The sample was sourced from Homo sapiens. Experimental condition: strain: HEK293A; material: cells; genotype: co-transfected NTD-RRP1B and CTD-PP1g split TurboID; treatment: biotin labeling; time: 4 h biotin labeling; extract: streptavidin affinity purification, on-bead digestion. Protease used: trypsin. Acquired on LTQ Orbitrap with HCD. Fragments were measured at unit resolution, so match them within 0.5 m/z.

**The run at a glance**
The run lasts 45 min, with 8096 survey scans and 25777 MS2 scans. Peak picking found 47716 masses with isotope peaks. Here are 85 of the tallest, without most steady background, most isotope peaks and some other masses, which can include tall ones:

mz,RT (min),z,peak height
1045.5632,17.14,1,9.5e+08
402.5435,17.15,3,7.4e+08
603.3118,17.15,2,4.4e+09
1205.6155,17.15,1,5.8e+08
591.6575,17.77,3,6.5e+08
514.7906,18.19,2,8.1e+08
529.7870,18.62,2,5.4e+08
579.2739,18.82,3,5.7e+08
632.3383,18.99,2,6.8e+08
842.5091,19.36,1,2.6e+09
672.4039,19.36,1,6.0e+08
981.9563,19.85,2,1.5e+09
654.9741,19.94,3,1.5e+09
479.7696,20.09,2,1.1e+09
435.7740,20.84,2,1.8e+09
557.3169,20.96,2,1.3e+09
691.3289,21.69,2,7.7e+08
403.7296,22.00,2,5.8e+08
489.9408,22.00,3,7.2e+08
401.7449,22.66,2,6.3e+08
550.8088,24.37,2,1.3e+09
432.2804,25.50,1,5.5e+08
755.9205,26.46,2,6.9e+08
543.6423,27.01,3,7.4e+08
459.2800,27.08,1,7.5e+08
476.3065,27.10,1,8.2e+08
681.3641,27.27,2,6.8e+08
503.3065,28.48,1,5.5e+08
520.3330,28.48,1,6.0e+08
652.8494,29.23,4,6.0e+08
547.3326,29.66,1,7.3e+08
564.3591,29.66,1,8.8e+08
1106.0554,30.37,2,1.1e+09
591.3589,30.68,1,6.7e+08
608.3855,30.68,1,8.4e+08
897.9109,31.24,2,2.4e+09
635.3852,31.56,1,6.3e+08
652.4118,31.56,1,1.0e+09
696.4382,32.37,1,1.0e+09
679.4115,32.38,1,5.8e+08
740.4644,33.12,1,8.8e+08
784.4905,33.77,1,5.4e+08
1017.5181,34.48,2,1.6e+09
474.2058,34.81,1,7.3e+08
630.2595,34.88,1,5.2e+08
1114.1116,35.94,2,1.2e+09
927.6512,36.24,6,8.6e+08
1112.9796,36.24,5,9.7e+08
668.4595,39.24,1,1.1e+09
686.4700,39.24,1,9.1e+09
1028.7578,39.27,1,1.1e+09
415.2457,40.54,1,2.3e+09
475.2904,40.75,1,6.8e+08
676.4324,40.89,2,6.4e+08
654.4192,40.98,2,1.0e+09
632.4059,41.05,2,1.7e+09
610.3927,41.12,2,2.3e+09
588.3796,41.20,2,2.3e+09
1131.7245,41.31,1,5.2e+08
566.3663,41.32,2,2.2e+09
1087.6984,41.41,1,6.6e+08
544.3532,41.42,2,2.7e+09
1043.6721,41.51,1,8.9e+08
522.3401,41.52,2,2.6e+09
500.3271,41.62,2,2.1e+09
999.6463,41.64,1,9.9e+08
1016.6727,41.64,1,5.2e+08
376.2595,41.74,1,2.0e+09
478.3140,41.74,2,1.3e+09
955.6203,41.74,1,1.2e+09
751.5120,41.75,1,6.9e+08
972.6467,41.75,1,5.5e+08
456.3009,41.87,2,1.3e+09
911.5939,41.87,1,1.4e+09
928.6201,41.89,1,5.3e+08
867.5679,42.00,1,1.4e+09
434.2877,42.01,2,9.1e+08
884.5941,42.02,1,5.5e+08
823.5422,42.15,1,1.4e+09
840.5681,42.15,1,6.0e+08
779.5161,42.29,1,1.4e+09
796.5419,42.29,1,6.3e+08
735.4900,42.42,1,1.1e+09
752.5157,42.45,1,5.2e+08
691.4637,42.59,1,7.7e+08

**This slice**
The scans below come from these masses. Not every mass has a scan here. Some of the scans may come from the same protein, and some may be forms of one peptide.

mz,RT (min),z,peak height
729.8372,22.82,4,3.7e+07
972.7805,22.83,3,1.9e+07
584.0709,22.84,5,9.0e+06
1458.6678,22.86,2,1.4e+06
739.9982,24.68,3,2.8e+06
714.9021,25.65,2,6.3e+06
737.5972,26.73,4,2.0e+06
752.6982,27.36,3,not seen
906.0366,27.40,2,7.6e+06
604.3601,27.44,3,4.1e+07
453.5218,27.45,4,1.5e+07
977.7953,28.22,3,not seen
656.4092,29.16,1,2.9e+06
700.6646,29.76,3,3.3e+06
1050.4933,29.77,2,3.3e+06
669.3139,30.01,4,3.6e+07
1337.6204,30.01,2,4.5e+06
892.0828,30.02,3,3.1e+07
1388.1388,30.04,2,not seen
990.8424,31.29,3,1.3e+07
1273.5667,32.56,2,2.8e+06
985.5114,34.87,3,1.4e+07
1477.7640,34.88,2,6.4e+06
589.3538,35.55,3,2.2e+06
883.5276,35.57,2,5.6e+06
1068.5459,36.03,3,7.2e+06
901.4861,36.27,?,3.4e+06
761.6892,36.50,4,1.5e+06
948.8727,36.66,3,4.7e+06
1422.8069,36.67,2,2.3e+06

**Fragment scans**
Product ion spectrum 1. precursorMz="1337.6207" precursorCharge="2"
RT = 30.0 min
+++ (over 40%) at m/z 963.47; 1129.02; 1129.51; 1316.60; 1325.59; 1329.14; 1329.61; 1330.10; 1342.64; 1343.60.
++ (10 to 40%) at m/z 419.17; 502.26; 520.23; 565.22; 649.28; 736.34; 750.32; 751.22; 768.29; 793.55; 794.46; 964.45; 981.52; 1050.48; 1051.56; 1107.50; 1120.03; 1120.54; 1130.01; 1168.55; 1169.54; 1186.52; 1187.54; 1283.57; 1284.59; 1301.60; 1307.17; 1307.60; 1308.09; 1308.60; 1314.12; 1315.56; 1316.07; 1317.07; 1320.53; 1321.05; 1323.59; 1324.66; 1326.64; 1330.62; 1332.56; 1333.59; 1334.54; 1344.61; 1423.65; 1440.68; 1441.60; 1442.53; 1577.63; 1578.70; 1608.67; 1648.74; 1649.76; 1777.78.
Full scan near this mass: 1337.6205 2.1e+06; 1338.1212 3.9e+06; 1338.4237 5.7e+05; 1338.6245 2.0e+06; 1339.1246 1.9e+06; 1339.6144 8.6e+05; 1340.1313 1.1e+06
Sequence: AMTDTFTLQAHDQFSPFSSSSGRR
Chance of being right: 0.90
Fragment matches:
  736.34 y7
  1342.64 y12
  1129.02 y20++
  419.17 b4
  520.23 b5
  768.29 b7
  1332.56 b12
  963.47 y9-NH3
  1050.48 y10-NH3
  1324.66 y12-H2O
  1440.68 y13-NH3
  1577.63 y14-NH3
  1648.74 y15-NH3
  502.26 b5-H2O
  750.32 b7-H2O
  1315.56 b12-NH3
  981.52 a9
  649.28 y6 or b6-H2O
  964.45 y9-NH3 13C
  1333.59 b12 13C

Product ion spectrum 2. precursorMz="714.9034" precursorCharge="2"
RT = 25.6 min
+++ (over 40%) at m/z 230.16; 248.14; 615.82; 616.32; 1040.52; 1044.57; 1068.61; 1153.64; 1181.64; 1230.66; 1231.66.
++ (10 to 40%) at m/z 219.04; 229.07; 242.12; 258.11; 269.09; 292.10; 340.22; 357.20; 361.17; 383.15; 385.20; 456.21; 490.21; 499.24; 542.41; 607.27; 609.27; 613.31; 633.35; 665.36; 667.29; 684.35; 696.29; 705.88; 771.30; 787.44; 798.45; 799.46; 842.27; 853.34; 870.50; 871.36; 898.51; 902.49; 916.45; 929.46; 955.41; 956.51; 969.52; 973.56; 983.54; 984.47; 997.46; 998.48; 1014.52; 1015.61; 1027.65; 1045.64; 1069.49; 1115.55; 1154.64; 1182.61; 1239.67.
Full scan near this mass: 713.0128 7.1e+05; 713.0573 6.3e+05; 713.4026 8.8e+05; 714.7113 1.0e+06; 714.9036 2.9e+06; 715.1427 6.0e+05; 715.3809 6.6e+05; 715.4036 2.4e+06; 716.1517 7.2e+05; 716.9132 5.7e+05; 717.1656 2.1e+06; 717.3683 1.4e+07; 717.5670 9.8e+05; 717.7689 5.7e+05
Sequence: VVWAADRQAALTK
Chance of being right: 0.99
Fragment matches:
  248.14 y2
  361.17 y3
  787.44 y7
  902.49 y8
  973.56 y9
  1044.57 y10
  1230.66 y11
  616.32 y11++
  665.36 y12++
  385.20 b3
  456.21 b4
  798.45 b7
  997.46 b9
  1068.61 b10
  1181.64 b11
  230.16 y2-H2O
  613.31 y6-H2O
  357.20 a3
  898.51 a8
  969.52 a9
  499.24 a5 or b9++
  705.88 precursor-H2O++
  1045.64 y10 13C
  1069.49 b10 13C
  1182.61 b11 13C
  1231.66 y11 13C

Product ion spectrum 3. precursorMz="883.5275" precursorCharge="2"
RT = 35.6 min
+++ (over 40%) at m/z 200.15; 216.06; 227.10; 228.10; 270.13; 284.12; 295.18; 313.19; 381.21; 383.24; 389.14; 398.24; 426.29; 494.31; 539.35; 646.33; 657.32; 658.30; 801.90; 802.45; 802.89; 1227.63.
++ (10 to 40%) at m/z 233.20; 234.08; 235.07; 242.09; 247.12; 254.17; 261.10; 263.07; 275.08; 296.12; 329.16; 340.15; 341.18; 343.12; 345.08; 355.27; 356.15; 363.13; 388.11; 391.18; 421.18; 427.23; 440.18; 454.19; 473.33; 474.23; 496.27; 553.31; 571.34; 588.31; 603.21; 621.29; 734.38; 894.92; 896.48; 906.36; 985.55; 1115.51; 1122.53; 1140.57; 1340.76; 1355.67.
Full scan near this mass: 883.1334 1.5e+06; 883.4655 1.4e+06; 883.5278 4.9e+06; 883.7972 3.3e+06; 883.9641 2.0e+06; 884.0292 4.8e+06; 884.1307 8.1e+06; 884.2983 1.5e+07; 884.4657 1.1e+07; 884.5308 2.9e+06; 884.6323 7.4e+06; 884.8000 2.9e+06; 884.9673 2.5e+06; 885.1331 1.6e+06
Sequence: AKLIILENTIYLFSK
Chance of being right: 0.99
Fragment matches:
  234.08 y2
  381.21 y3
  494.31 y4
  657.32 y5
  985.55 y8
  1227.63 y10
  1340.76 y11
  200.15 b2
  313.19 b3
  426.29 b4
  539.35 b5
  363.13 y3-H2O
  295.18 b3-H2O
  658.30 y5 13C

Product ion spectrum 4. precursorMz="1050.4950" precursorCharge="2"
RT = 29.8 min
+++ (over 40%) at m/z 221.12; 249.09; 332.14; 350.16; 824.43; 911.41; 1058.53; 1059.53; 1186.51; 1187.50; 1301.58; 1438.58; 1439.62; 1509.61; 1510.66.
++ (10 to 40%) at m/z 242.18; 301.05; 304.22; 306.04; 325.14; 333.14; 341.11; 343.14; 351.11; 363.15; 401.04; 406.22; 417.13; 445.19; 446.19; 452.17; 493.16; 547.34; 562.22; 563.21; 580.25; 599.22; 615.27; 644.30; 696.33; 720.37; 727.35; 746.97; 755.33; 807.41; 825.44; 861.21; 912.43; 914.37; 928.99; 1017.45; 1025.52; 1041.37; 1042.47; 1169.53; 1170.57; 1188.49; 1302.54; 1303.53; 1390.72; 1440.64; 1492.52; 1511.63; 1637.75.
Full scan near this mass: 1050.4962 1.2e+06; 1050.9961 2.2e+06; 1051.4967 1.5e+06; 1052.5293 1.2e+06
Sequence: TFTLQAHDQFSPFSSSSGR
Chance of being right: 0.99
Fragment matches:
  406.22 y4
  493.16 y5
  580.25 y6
  727.35 y7
  824.43 y8
  911.41 y9
  1058.53 y10
  1186.51 y11
  1301.58 y12
  1438.58 y13
  1509.61 y14
  755.33 y14++
  1637.75 y15
  249.09 b2
  350.16 b3
  914.37 b8
  1042.47 b9
  301.05 y3-H2O
  562.22 y6-H2O
  1169.53 y11-NH3
  332.14 b3-H2O
  445.19 b4-H2O
  644.30 b6-H2O
  1025.52 b9-NH3
  221.12 a2
  563.21 y6-NH3 or a5
  351.11 b3 13C
  825.44 y8 13C
  912.43 y9 13C
  1170.57 y11-NH3 13C
  1187.50 y11 13C
  1302.54 y12 13C
  1439.62 y13 13C
  1510.66 y14 13C

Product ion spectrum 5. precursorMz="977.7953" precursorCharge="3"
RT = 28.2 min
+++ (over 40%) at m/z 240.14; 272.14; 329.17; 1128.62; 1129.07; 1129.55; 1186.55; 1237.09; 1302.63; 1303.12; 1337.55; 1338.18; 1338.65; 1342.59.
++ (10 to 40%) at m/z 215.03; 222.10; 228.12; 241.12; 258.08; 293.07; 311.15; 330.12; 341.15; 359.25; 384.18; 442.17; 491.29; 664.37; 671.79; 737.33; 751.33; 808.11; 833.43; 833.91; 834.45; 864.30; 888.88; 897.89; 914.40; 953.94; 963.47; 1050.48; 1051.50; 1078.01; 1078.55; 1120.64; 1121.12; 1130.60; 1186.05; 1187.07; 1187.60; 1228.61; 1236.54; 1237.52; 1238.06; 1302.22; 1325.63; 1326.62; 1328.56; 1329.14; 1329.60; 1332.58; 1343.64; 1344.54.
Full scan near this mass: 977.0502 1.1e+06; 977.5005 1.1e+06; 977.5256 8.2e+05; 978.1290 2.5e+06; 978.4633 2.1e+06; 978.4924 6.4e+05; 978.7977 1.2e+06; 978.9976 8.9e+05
Sequence: EKAMTDTFTLQAHDQFSPFSSSSGRR
Chance of being right: 0.99
Fragment matches:
  1342.59 y12
  671.79 y12++
  833.43 y15++
  897.89 y16++
  953.94 y17++
  1078.01 y19++
  1128.62 y20++
  1186.55 y21++
  1236.54 y22++
  1302.22 y23++
  258.08 b2
  329.17 b3
  963.47 y9-NH3
  1050.48 y10-NH3
  1325.63 y12-NH3
  1328.56 y24-H2O++
  240.14 b2-H2O
  311.15 b3-H2O
  442.17 b4-H2O or y8++
  1337.55 b12 or y24++
  1051.50 y10-NH3 13C
  1326.62 y12-NH3 13C
  1343.64 y12 13C

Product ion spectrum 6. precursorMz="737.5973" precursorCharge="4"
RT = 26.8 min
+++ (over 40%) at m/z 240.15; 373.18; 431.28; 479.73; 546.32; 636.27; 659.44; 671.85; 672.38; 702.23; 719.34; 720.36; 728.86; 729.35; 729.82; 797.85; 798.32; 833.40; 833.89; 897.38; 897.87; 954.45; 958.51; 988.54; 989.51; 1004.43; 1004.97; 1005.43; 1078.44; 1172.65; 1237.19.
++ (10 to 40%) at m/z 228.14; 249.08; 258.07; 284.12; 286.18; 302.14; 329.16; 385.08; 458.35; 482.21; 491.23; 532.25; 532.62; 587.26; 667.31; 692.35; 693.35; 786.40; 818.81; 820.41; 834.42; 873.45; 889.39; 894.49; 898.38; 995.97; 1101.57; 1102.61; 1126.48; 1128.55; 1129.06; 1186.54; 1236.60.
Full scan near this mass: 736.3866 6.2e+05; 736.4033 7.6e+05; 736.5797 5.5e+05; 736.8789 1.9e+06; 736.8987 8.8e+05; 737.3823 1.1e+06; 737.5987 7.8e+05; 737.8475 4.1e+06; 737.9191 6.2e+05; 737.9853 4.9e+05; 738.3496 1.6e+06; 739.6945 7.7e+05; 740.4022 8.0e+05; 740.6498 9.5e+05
Against scan 5, the neutral mass is about 16.00 Da heavier. Shared peaks include scan 5's b2, b3, y15++, y19++, y20++, y21++ and y22++.
Sequence: EKAM[Oxidation]TDTFTLQAHDQFSPFSSSSGRR
Chance of being right: 0.99
Fragment matches:
  729.35 y13++
  797.85 y14++
  833.40 y15++
  897.38 y16++
  954.45 y17++
  1004.97 y18++
  1078.44 y19++
  1128.55 y20++
  1186.54 y21++
  1236.60 y22++
  258.07 b2
  329.16 b3
  692.35 b6

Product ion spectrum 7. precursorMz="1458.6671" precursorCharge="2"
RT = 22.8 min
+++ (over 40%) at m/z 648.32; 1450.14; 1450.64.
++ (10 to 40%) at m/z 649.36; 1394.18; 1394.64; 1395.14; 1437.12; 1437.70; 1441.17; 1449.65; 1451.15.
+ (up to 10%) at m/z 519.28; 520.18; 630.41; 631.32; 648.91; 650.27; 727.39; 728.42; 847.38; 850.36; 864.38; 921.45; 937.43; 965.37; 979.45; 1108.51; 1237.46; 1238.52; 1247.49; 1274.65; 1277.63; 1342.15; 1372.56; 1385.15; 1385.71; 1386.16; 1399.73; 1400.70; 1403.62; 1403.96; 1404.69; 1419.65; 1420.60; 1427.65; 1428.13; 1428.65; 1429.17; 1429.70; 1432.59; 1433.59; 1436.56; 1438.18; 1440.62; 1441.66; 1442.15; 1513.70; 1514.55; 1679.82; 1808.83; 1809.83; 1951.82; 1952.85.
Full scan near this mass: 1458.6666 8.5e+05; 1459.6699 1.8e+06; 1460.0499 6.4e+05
Sequence: EGAQANRHTPLVEFEEEESDKRESE
Chance of being right: 0.99
Fragment matches:
  520.18 y4
  648.32 y5
  850.36 y7
  979.45 y8
  1108.51 y9
  1237.46 y10
  1513.70 y12
  1951.82 y16
  1394.64 y24++
  727.39 b7
  864.38 b8
  965.37 b9
  1274.65 b12
  1403.62 b13
  1679.82 b15
  1808.83 b16
  630.41 y5-H2O
  631.32 y5-NH3
  847.38 b8-NH3
  1385.71 b13-H2O
  937.43 a9
  1450.14 precursor-H2O++
  1450.64 precursor-NH3++
  728.42 b7 13C
  1238.52 y10 13C
  1514.55 y12 13C
  1809.83 b16 13C
  1952.85 y16 13C

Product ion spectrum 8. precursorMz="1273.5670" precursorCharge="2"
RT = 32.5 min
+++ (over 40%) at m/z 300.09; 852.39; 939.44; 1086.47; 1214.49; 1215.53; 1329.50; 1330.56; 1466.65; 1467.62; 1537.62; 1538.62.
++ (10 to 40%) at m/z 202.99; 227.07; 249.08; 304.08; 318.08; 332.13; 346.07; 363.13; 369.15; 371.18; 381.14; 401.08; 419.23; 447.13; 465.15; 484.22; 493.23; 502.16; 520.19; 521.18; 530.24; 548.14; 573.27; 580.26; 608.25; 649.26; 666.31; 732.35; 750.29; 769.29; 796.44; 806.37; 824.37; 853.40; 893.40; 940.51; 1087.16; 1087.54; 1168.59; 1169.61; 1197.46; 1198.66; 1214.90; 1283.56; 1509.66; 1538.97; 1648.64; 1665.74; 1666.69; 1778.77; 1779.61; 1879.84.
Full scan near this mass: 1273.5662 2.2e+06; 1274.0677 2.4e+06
Sequence: AMTDTFTLQAHDQFSPFS[Formyl]SSSGR
Chance of being right: 0.20
Not ruled out: AMTDTFTLQAHDQFSPFSS[Formyl]SSGR, probability 0.20; AMTDTFTLQAHDQFSPFSSS[Formyl]SGR, probability 0.20; AMTDTFTLQAHDQFSPFSSSS[Formyl]GR, probability 0.20
Localization is not certain.
Fragment matches, assuming the first:
  493.23 y5
  608.25 y6
  852.39 y8
  939.44 y9
  1086.47 y10
  1214.49 y11
  1329.50 y12
  1466.65 y13
  1537.62 y14
  769.29 y14++
  1665.74 y15
  1778.77 y16
  1879.84 y17
  202.99 b2
  304.08 b3
  419.23 b4
  520.19 b5
  1197.46 y11-NH3
  1648.64 y15-NH3
  824.37 y15-H2O++
  401.08 b4-H2O
  502.16 b5-H2O
  649.26 b6-H2O
  750.29 b7-H2O
  1666.69 a15
  940.51 y9 13C
  1198.66 y11-NH3 13C
  1330.56 y12 13C
  1467.62 y13 13C
  1538.62 y14 13C
  1779.61 y16 13C

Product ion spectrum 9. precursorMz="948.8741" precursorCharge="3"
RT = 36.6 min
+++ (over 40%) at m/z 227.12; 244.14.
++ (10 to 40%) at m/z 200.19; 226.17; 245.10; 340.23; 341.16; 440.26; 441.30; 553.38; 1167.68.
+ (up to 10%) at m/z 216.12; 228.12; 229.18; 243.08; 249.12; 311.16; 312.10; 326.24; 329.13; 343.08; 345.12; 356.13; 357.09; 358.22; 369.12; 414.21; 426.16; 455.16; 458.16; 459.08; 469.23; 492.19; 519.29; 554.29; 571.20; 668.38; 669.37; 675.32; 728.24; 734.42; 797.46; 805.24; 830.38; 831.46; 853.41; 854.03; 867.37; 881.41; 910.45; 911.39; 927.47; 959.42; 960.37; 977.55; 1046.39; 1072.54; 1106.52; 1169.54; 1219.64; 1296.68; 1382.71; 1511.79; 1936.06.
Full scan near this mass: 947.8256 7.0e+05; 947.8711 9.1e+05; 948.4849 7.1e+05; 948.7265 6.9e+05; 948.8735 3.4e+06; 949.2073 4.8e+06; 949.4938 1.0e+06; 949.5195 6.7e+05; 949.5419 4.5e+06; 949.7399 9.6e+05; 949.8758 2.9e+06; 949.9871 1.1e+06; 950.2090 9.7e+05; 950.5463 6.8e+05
Sequence: LIILENTIYLFSKEGSIEIDIPVPK
Chance of being right: 0.99
Fragment matches:
  244.14 y2
  343.08 y3
  440.26 y4
  553.38 y5
  668.38 y6
  910.45 y8
  1167.68 y11
  1296.68 y12
  1511.79 y14
  227.12 b2
  340.23 b3
  797.46 b7
  226.17 y2-H2O
  326.24 y3-NH3
  911.39 b16++ or y24+++
  554.29 y5 13C

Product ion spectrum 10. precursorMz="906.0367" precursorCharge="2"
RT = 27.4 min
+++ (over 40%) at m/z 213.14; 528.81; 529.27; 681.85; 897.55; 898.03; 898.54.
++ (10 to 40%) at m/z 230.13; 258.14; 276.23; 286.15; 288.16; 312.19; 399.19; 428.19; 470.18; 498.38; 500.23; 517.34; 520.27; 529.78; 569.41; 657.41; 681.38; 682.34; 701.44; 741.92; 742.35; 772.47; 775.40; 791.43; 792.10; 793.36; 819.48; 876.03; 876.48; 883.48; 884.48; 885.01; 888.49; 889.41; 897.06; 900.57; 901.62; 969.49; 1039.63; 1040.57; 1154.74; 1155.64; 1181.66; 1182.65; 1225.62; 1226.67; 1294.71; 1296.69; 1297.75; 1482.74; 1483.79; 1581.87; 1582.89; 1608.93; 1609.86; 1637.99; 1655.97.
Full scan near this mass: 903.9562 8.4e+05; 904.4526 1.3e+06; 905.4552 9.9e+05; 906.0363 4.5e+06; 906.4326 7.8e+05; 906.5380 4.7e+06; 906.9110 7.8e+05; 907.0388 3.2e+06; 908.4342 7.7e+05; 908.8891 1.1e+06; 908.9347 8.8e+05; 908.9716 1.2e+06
Sequence: LVVWAADRQAALTKLR
Chance of being right: 0.99
Fragment matches:
  288.16 y2
  517.34 y4
  701.44 y6
  772.47 y7
  900.57 y8
  528.81 y9++
  657.41 y12++
  213.14 b2
  312.19 b3
  498.38 b4
  569.41 b5
  1181.66 b11
  1294.71 b12
  399.19 y3-NH3
  500.23 y4-NH3
  1296.69 y12-NH3
  1581.87 y14-NH3
  1608.93 a15
  883.48 y8-NH3 or a8
  1039.63 b9 or y9-NH3
  897.06 precursor-H2O++
  1297.75 y12-NH3 13C

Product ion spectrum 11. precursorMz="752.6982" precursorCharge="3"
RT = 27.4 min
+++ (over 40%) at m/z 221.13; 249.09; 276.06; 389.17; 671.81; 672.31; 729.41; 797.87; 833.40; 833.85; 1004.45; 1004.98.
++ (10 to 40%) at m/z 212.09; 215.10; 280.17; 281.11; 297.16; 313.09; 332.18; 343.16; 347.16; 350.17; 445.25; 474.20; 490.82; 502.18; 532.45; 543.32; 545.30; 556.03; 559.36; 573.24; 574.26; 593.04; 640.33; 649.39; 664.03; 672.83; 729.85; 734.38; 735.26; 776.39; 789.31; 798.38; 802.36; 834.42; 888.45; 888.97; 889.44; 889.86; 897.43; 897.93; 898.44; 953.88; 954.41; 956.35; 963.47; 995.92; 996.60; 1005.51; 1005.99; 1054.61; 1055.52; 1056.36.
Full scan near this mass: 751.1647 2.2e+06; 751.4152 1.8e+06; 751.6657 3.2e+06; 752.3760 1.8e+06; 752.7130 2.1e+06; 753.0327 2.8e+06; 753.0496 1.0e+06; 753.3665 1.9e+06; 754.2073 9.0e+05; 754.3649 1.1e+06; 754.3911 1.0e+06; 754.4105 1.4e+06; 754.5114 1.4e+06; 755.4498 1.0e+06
Compared with scan 4, the neutral mass is about 156.10 Da heavier. The peaks in common include scan 4's b2 and b3. Shifted by that mass, divided by the ion's charge: scan 4's y5 to 649.39 (y6 here), y14++ to 833.85 (y15++ here).
Sequence: TFTLQAHDQFSPFSSSSGRR
Chance of being right: 0.99
Fragment matches:
  649.39 y6
  490.82 y9++
  671.81 y12++
  729.41 y13++
  797.87 y14++
  532.45 y14+++
  833.85 y15++
  897.43 y16++
  953.88 y17++
  1004.45 y18++
  249.09 b2
  350.17 b3
  545.30 y5-NH3
  445.25 b4-H2O
  573.24 b5-H2O
  221.13 a2
  963.47 b18++ or y9-NH3

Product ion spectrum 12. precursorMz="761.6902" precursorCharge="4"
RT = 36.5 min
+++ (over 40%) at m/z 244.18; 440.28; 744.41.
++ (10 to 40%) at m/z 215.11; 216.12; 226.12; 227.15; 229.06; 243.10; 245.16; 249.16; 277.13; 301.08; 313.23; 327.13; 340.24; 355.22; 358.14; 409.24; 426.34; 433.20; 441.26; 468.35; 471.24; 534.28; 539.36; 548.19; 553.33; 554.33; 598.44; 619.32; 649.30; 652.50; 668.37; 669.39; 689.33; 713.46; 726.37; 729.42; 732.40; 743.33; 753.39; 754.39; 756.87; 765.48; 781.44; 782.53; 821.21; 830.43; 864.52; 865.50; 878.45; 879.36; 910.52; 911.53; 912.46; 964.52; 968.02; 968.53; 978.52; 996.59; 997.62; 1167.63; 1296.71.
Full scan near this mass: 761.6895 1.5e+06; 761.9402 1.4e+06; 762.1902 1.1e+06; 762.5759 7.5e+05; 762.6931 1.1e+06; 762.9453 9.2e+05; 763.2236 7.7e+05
Compared with scan 9, this peptide measures about 199.13 Da heavier. Shared peaks include scan 9's y2, y4, y5, y6, y8, y11 and y12. Moved by the same mass: scan 9's b2 to 426.34 (b4 here), b3 to 539.36 (b5 here), b7 to 996.59 (b9 here).
Sequence: AKLIILENTIYLFSKEGSIEIDIPVPK
Chance of being right: 0.99
Fragment matches:
  244.18 y2
  440.28 y4
  553.33 y5
  277.13 y5++
  668.37 y6
  781.44 y7
  910.52 y8
  1167.63 y11
  1296.71 y12
  313.23 b3
  426.34 b4
  539.36 b5
  652.50 b6
  996.59 b9
  226.12 y2-H2O
  409.24 b4-NH3
  865.50 b15-H2O++
  968.02 y17++ or b17++
  441.26 y4 13C
  669.39 y6 13C
  782.53 y7 13C
  997.62 b9 13C

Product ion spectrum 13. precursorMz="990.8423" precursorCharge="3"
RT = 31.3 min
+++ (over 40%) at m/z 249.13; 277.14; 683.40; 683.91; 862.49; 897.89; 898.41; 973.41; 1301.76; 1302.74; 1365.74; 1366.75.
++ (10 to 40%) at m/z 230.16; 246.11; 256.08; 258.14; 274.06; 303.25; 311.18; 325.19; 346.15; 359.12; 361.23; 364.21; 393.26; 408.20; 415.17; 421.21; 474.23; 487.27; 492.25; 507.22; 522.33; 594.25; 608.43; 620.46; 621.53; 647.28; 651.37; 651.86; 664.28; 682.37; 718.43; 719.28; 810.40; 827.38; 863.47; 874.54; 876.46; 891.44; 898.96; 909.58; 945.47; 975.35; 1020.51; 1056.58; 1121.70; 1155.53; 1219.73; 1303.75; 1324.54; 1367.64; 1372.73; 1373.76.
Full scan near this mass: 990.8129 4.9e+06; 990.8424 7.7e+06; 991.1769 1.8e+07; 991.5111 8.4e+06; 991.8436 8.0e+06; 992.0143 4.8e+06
Sequence: YLSSVSSQETQGGPLAPM[Oxidation]TGTIEKVFVK
Chance of being right: 0.90
Fragment matches:
  246.11 y2
  393.26 y3
  492.25 y4
  620.46 y5
  862.49 y7
  1020.51 y9
  1121.70 y10
  1365.74 y12
  683.40 y12++
  664.28 y19+++
  277.14 b2
  364.21 b3
  1324.54 b13
  346.15 b3-H2O
  249.13 a2
  522.33 a5
  863.47 y7 13C
  1366.75 y12 13C

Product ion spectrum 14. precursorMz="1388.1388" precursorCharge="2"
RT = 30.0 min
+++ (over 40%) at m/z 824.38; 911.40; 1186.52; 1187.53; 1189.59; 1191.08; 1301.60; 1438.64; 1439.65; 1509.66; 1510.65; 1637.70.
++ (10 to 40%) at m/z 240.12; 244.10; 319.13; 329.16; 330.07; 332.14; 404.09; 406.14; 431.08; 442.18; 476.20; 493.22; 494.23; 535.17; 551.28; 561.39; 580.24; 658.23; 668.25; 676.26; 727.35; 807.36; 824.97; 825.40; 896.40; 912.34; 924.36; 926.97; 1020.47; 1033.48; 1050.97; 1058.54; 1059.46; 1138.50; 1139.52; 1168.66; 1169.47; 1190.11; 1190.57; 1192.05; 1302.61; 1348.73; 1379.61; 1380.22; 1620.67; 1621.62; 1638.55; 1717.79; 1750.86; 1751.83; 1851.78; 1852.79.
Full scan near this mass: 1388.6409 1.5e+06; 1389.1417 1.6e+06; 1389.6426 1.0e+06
Compared with scan 5, this peptide measures about 156.10 Da lighter. The peaks in common include scan 5's b3. Shifted by that mass, divided by the ion's charge: scan 5's y12 to 1186.52 (y11 here), y20++ to 1050.97 (y19++ here).
Sequence: EKAMTDTFTLQAHDQFSPFSSSSGR
Chance of being right: 0.99
Fragment matches:
  319.13 y3
  406.14 y4
  493.22 y5
  580.24 y6
  727.35 y7
  824.38 y8
  911.40 y9
  1058.54 y10
  1186.52 y11
  1301.60 y12
  1438.64 y13
  1509.66 y14
  1637.70 y15
  1750.86 y16
  1851.78 y17
  1050.97 y19++
  329.16 b3
  561.39 b5
  676.26 b6
  924.36 b8
  1138.50 b10
  1717.79 b15
  476.20 y5-NH3
  807.36 y8-NH3
  1169.47 y11-NH3
  1620.67 y15-NH3
  240.12 b2-H2O
  442.18 b4-H2O
  658.23 b6-H2O
  896.40 a8
  912.34 y9 13C
  1139.52 b10 13C
  1187.53 y11 13C
  1302.61 y12 13C
  1439.65 y13 13C
  1510.65 y14 13C
  1621.62 y15-NH3 13C
  1638.55 y15 13C
  1751.83 y16 13C
  1852.79 y17 13C

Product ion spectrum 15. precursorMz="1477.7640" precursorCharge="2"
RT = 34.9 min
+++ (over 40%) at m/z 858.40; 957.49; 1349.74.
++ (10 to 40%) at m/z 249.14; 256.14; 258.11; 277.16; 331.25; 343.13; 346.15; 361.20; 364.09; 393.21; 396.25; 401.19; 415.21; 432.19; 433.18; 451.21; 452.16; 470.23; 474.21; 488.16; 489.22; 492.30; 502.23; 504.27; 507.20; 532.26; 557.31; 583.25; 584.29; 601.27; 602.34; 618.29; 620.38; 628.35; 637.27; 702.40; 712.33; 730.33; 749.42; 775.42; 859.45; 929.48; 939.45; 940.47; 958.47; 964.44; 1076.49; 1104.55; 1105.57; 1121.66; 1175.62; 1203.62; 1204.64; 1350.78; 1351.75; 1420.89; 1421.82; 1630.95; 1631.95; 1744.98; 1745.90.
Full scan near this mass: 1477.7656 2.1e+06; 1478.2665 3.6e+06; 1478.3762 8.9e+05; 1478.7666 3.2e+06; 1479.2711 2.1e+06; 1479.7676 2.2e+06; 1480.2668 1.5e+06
Against scan 13, the neutral mass is about 15.99 Da lighter. Recurring here: that scan's b2, b3, y3, y4, y5 and y10. Moved by the same mass: scan 13's y12 to 1349.74.
Sequence: YLSSVSSQETQGGPLAPMTGTIEKVFVK
Chance of being right: 0.99
Fragment matches:
  393.21 y3
  492.30 y4
  620.38 y5
  749.42 y6
  1121.66 y10
  1349.74 y12
  1420.89 y13
  1630.95 y15
  1744.98 y17
  277.16 b2
  364.09 b3
  451.21 b4
  637.27 b6
  474.21 y4-H2O
  1104.55 y10-NH3
  346.15 b3-H2O
  433.18 b4-H2O
  532.26 b5-H2O
  964.44 b9-NH3
  249.14 a2
  1350.78 y12 13C
  1421.82 y13 13C
  1631.95 y15 13C

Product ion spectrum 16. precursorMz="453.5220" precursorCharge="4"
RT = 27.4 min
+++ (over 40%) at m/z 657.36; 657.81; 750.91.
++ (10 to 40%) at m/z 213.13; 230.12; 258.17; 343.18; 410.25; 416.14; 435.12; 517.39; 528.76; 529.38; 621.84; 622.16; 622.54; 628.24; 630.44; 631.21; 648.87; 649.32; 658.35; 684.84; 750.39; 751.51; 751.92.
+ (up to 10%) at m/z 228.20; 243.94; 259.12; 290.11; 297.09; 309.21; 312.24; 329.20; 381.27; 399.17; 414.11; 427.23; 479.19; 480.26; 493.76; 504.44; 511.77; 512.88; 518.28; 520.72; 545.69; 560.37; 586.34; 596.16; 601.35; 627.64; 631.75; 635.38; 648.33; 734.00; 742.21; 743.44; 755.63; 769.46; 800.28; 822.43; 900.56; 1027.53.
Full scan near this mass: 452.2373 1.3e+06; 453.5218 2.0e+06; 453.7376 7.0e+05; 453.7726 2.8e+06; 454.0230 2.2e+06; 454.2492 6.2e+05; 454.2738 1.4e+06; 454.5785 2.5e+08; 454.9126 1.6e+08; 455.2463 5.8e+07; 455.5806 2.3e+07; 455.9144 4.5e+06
Same neutral mass as scan 10, in a different charge state and at about the same time. The peaks in common include that scan's b2, b3, y4, y8, y9++ and y12++.
Sequence: LVVWAADRQAALTKLR
Chance of being right: 0.99
Fragment matches:
  416.14 y3
  517.39 y4
  630.44 y5
  900.56 y8
  528.76 y9++
  586.34 y10++
  621.84 y11++
  657.36 y12++
  750.91 y13++
  213.13 b2
  312.24 b3
  480.26 b4-H2O
  648.33 b12++ or y12-H2O++

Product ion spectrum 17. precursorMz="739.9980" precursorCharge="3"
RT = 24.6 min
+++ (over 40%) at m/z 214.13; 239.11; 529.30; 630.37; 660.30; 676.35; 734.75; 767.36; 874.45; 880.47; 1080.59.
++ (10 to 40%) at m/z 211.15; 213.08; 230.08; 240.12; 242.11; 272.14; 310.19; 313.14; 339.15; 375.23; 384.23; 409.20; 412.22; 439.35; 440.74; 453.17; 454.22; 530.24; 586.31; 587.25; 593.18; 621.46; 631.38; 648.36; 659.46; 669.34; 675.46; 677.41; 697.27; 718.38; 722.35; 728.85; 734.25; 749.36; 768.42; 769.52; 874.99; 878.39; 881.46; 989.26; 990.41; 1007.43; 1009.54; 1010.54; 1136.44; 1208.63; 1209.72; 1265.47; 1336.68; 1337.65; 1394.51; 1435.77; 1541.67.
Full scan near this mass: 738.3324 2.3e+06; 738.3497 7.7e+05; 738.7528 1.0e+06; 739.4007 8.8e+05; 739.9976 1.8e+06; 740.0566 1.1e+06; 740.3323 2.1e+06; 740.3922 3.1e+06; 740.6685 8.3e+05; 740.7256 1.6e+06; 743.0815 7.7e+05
Sequence: HTPLVEFEEEES[Formyl]DKRESE
Chance of being right: 0.25
Not ruled out: HTPLVEFEEEESDKRES[Formyl]E, probability 0.10
Localization is not certain.
Fragment matches, assuming the first:
  648.36 y5
  878.39 y7
  1007.43 y8
  1136.44 y9
  1265.47 y10
  1394.51 y11
  1541.67 y12
  239.11 b2
  339.15 b6++
  659.46 b6-H2O
  211.15 a2
  990.41 y16++ or y8-NH3
  734.25 precursor-H2O+++

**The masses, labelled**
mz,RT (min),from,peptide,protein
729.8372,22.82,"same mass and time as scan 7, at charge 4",EGAQANRHTPLVEFEEEESDKRESE,MCCC1
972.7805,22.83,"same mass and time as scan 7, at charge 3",EGAQANRHTPLVEFEEEESDKRESE,MCCC1
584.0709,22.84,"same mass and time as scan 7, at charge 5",EGAQANRHTPLVEFEEEESDKRESE,MCCC1
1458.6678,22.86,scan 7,EGAQANRHTPLVEFEEEESDKRESE,MCCC1
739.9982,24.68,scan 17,HTPLVEFEEEES[Formyl]DKRESE (only a guess),"MCCC1, if the peptide is right"
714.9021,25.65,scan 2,VVWAADRQAALTK,MCCC1
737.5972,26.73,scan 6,EKAM[Oxidation]TDTFTLQAHDQFSPFSSSSGRR,MCCC1
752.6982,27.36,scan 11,TFTLQAHDQFSPFSSSSGRR,MCCC1
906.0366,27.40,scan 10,LVVWAADRQAALTKLR,MCCC1
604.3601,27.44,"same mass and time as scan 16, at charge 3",LVVWAADRQAALTKLR,MCCC1
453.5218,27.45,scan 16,LVVWAADRQAALTKLR,MCCC1
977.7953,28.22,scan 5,EKAMTDTFTLQAHDQFSPFSSSSGRR,MCCC1
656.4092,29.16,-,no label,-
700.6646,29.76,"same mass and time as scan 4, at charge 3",TFTLQAHDQFSPFSSSSGR,MCCC1
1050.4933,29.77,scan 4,TFTLQAHDQFSPFSSSSGR,MCCC1
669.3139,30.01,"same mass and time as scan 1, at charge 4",AMTDTFTLQAHDQFSPFSSSSGRR,MCCC1
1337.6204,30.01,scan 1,AMTDTFTLQAHDQFSPFSSSSGRR,MCCC1
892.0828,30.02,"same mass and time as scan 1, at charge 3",AMTDTFTLQAHDQFSPFSSSSGRR,MCCC1
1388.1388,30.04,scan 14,EKAMTDTFTLQAHDQFSPFSSSSGR,MCCC1
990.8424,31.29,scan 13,YLSSVSSQETQGGPLAPM[Oxidation]TGTIEKVFVK,MCCC1
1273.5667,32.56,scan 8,AMTDTFTLQAHDQFSPFS[Formyl]SSSGR (only a guess),"MCCC1, if the peptide is right"
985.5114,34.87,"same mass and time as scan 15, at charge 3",YLSSVSSQETQGGPLAPMTGTIEKVFVK,MCCC1
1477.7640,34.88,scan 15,YLSSVSSQETQGGPLAPMTGTIEKVFVK,MCCC1
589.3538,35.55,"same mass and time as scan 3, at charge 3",AKLIILENTIYLFSK,MCCC1
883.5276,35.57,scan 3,AKLIILENTIYLFSK,MCCC1
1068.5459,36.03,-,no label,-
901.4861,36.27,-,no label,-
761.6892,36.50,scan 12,AKLIILENTIYLFSKEGSIEIDIPVPK,MCCC1
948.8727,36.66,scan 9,LIILENTIYLFSKEGSIEIDIPVPK,MCCC1
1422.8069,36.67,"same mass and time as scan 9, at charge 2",LIILENTIYLFSKEGSIEIDIPVPK,MCCC1

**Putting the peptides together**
- Scans 1, 2, 3, 4, 5, 6, 7, 9, 10, 11, 12, 13, 14, 15 and 16: 12 peptides of Methylcrotonoyl-CoA carboxylase subunit alpha, mitochondrial (MCCC1, Q96RQ3). These scans cover residues 437-452, 519-544, 609-663 and 701-725 of its 725 residues. Scans 8 and 17 may belong here too.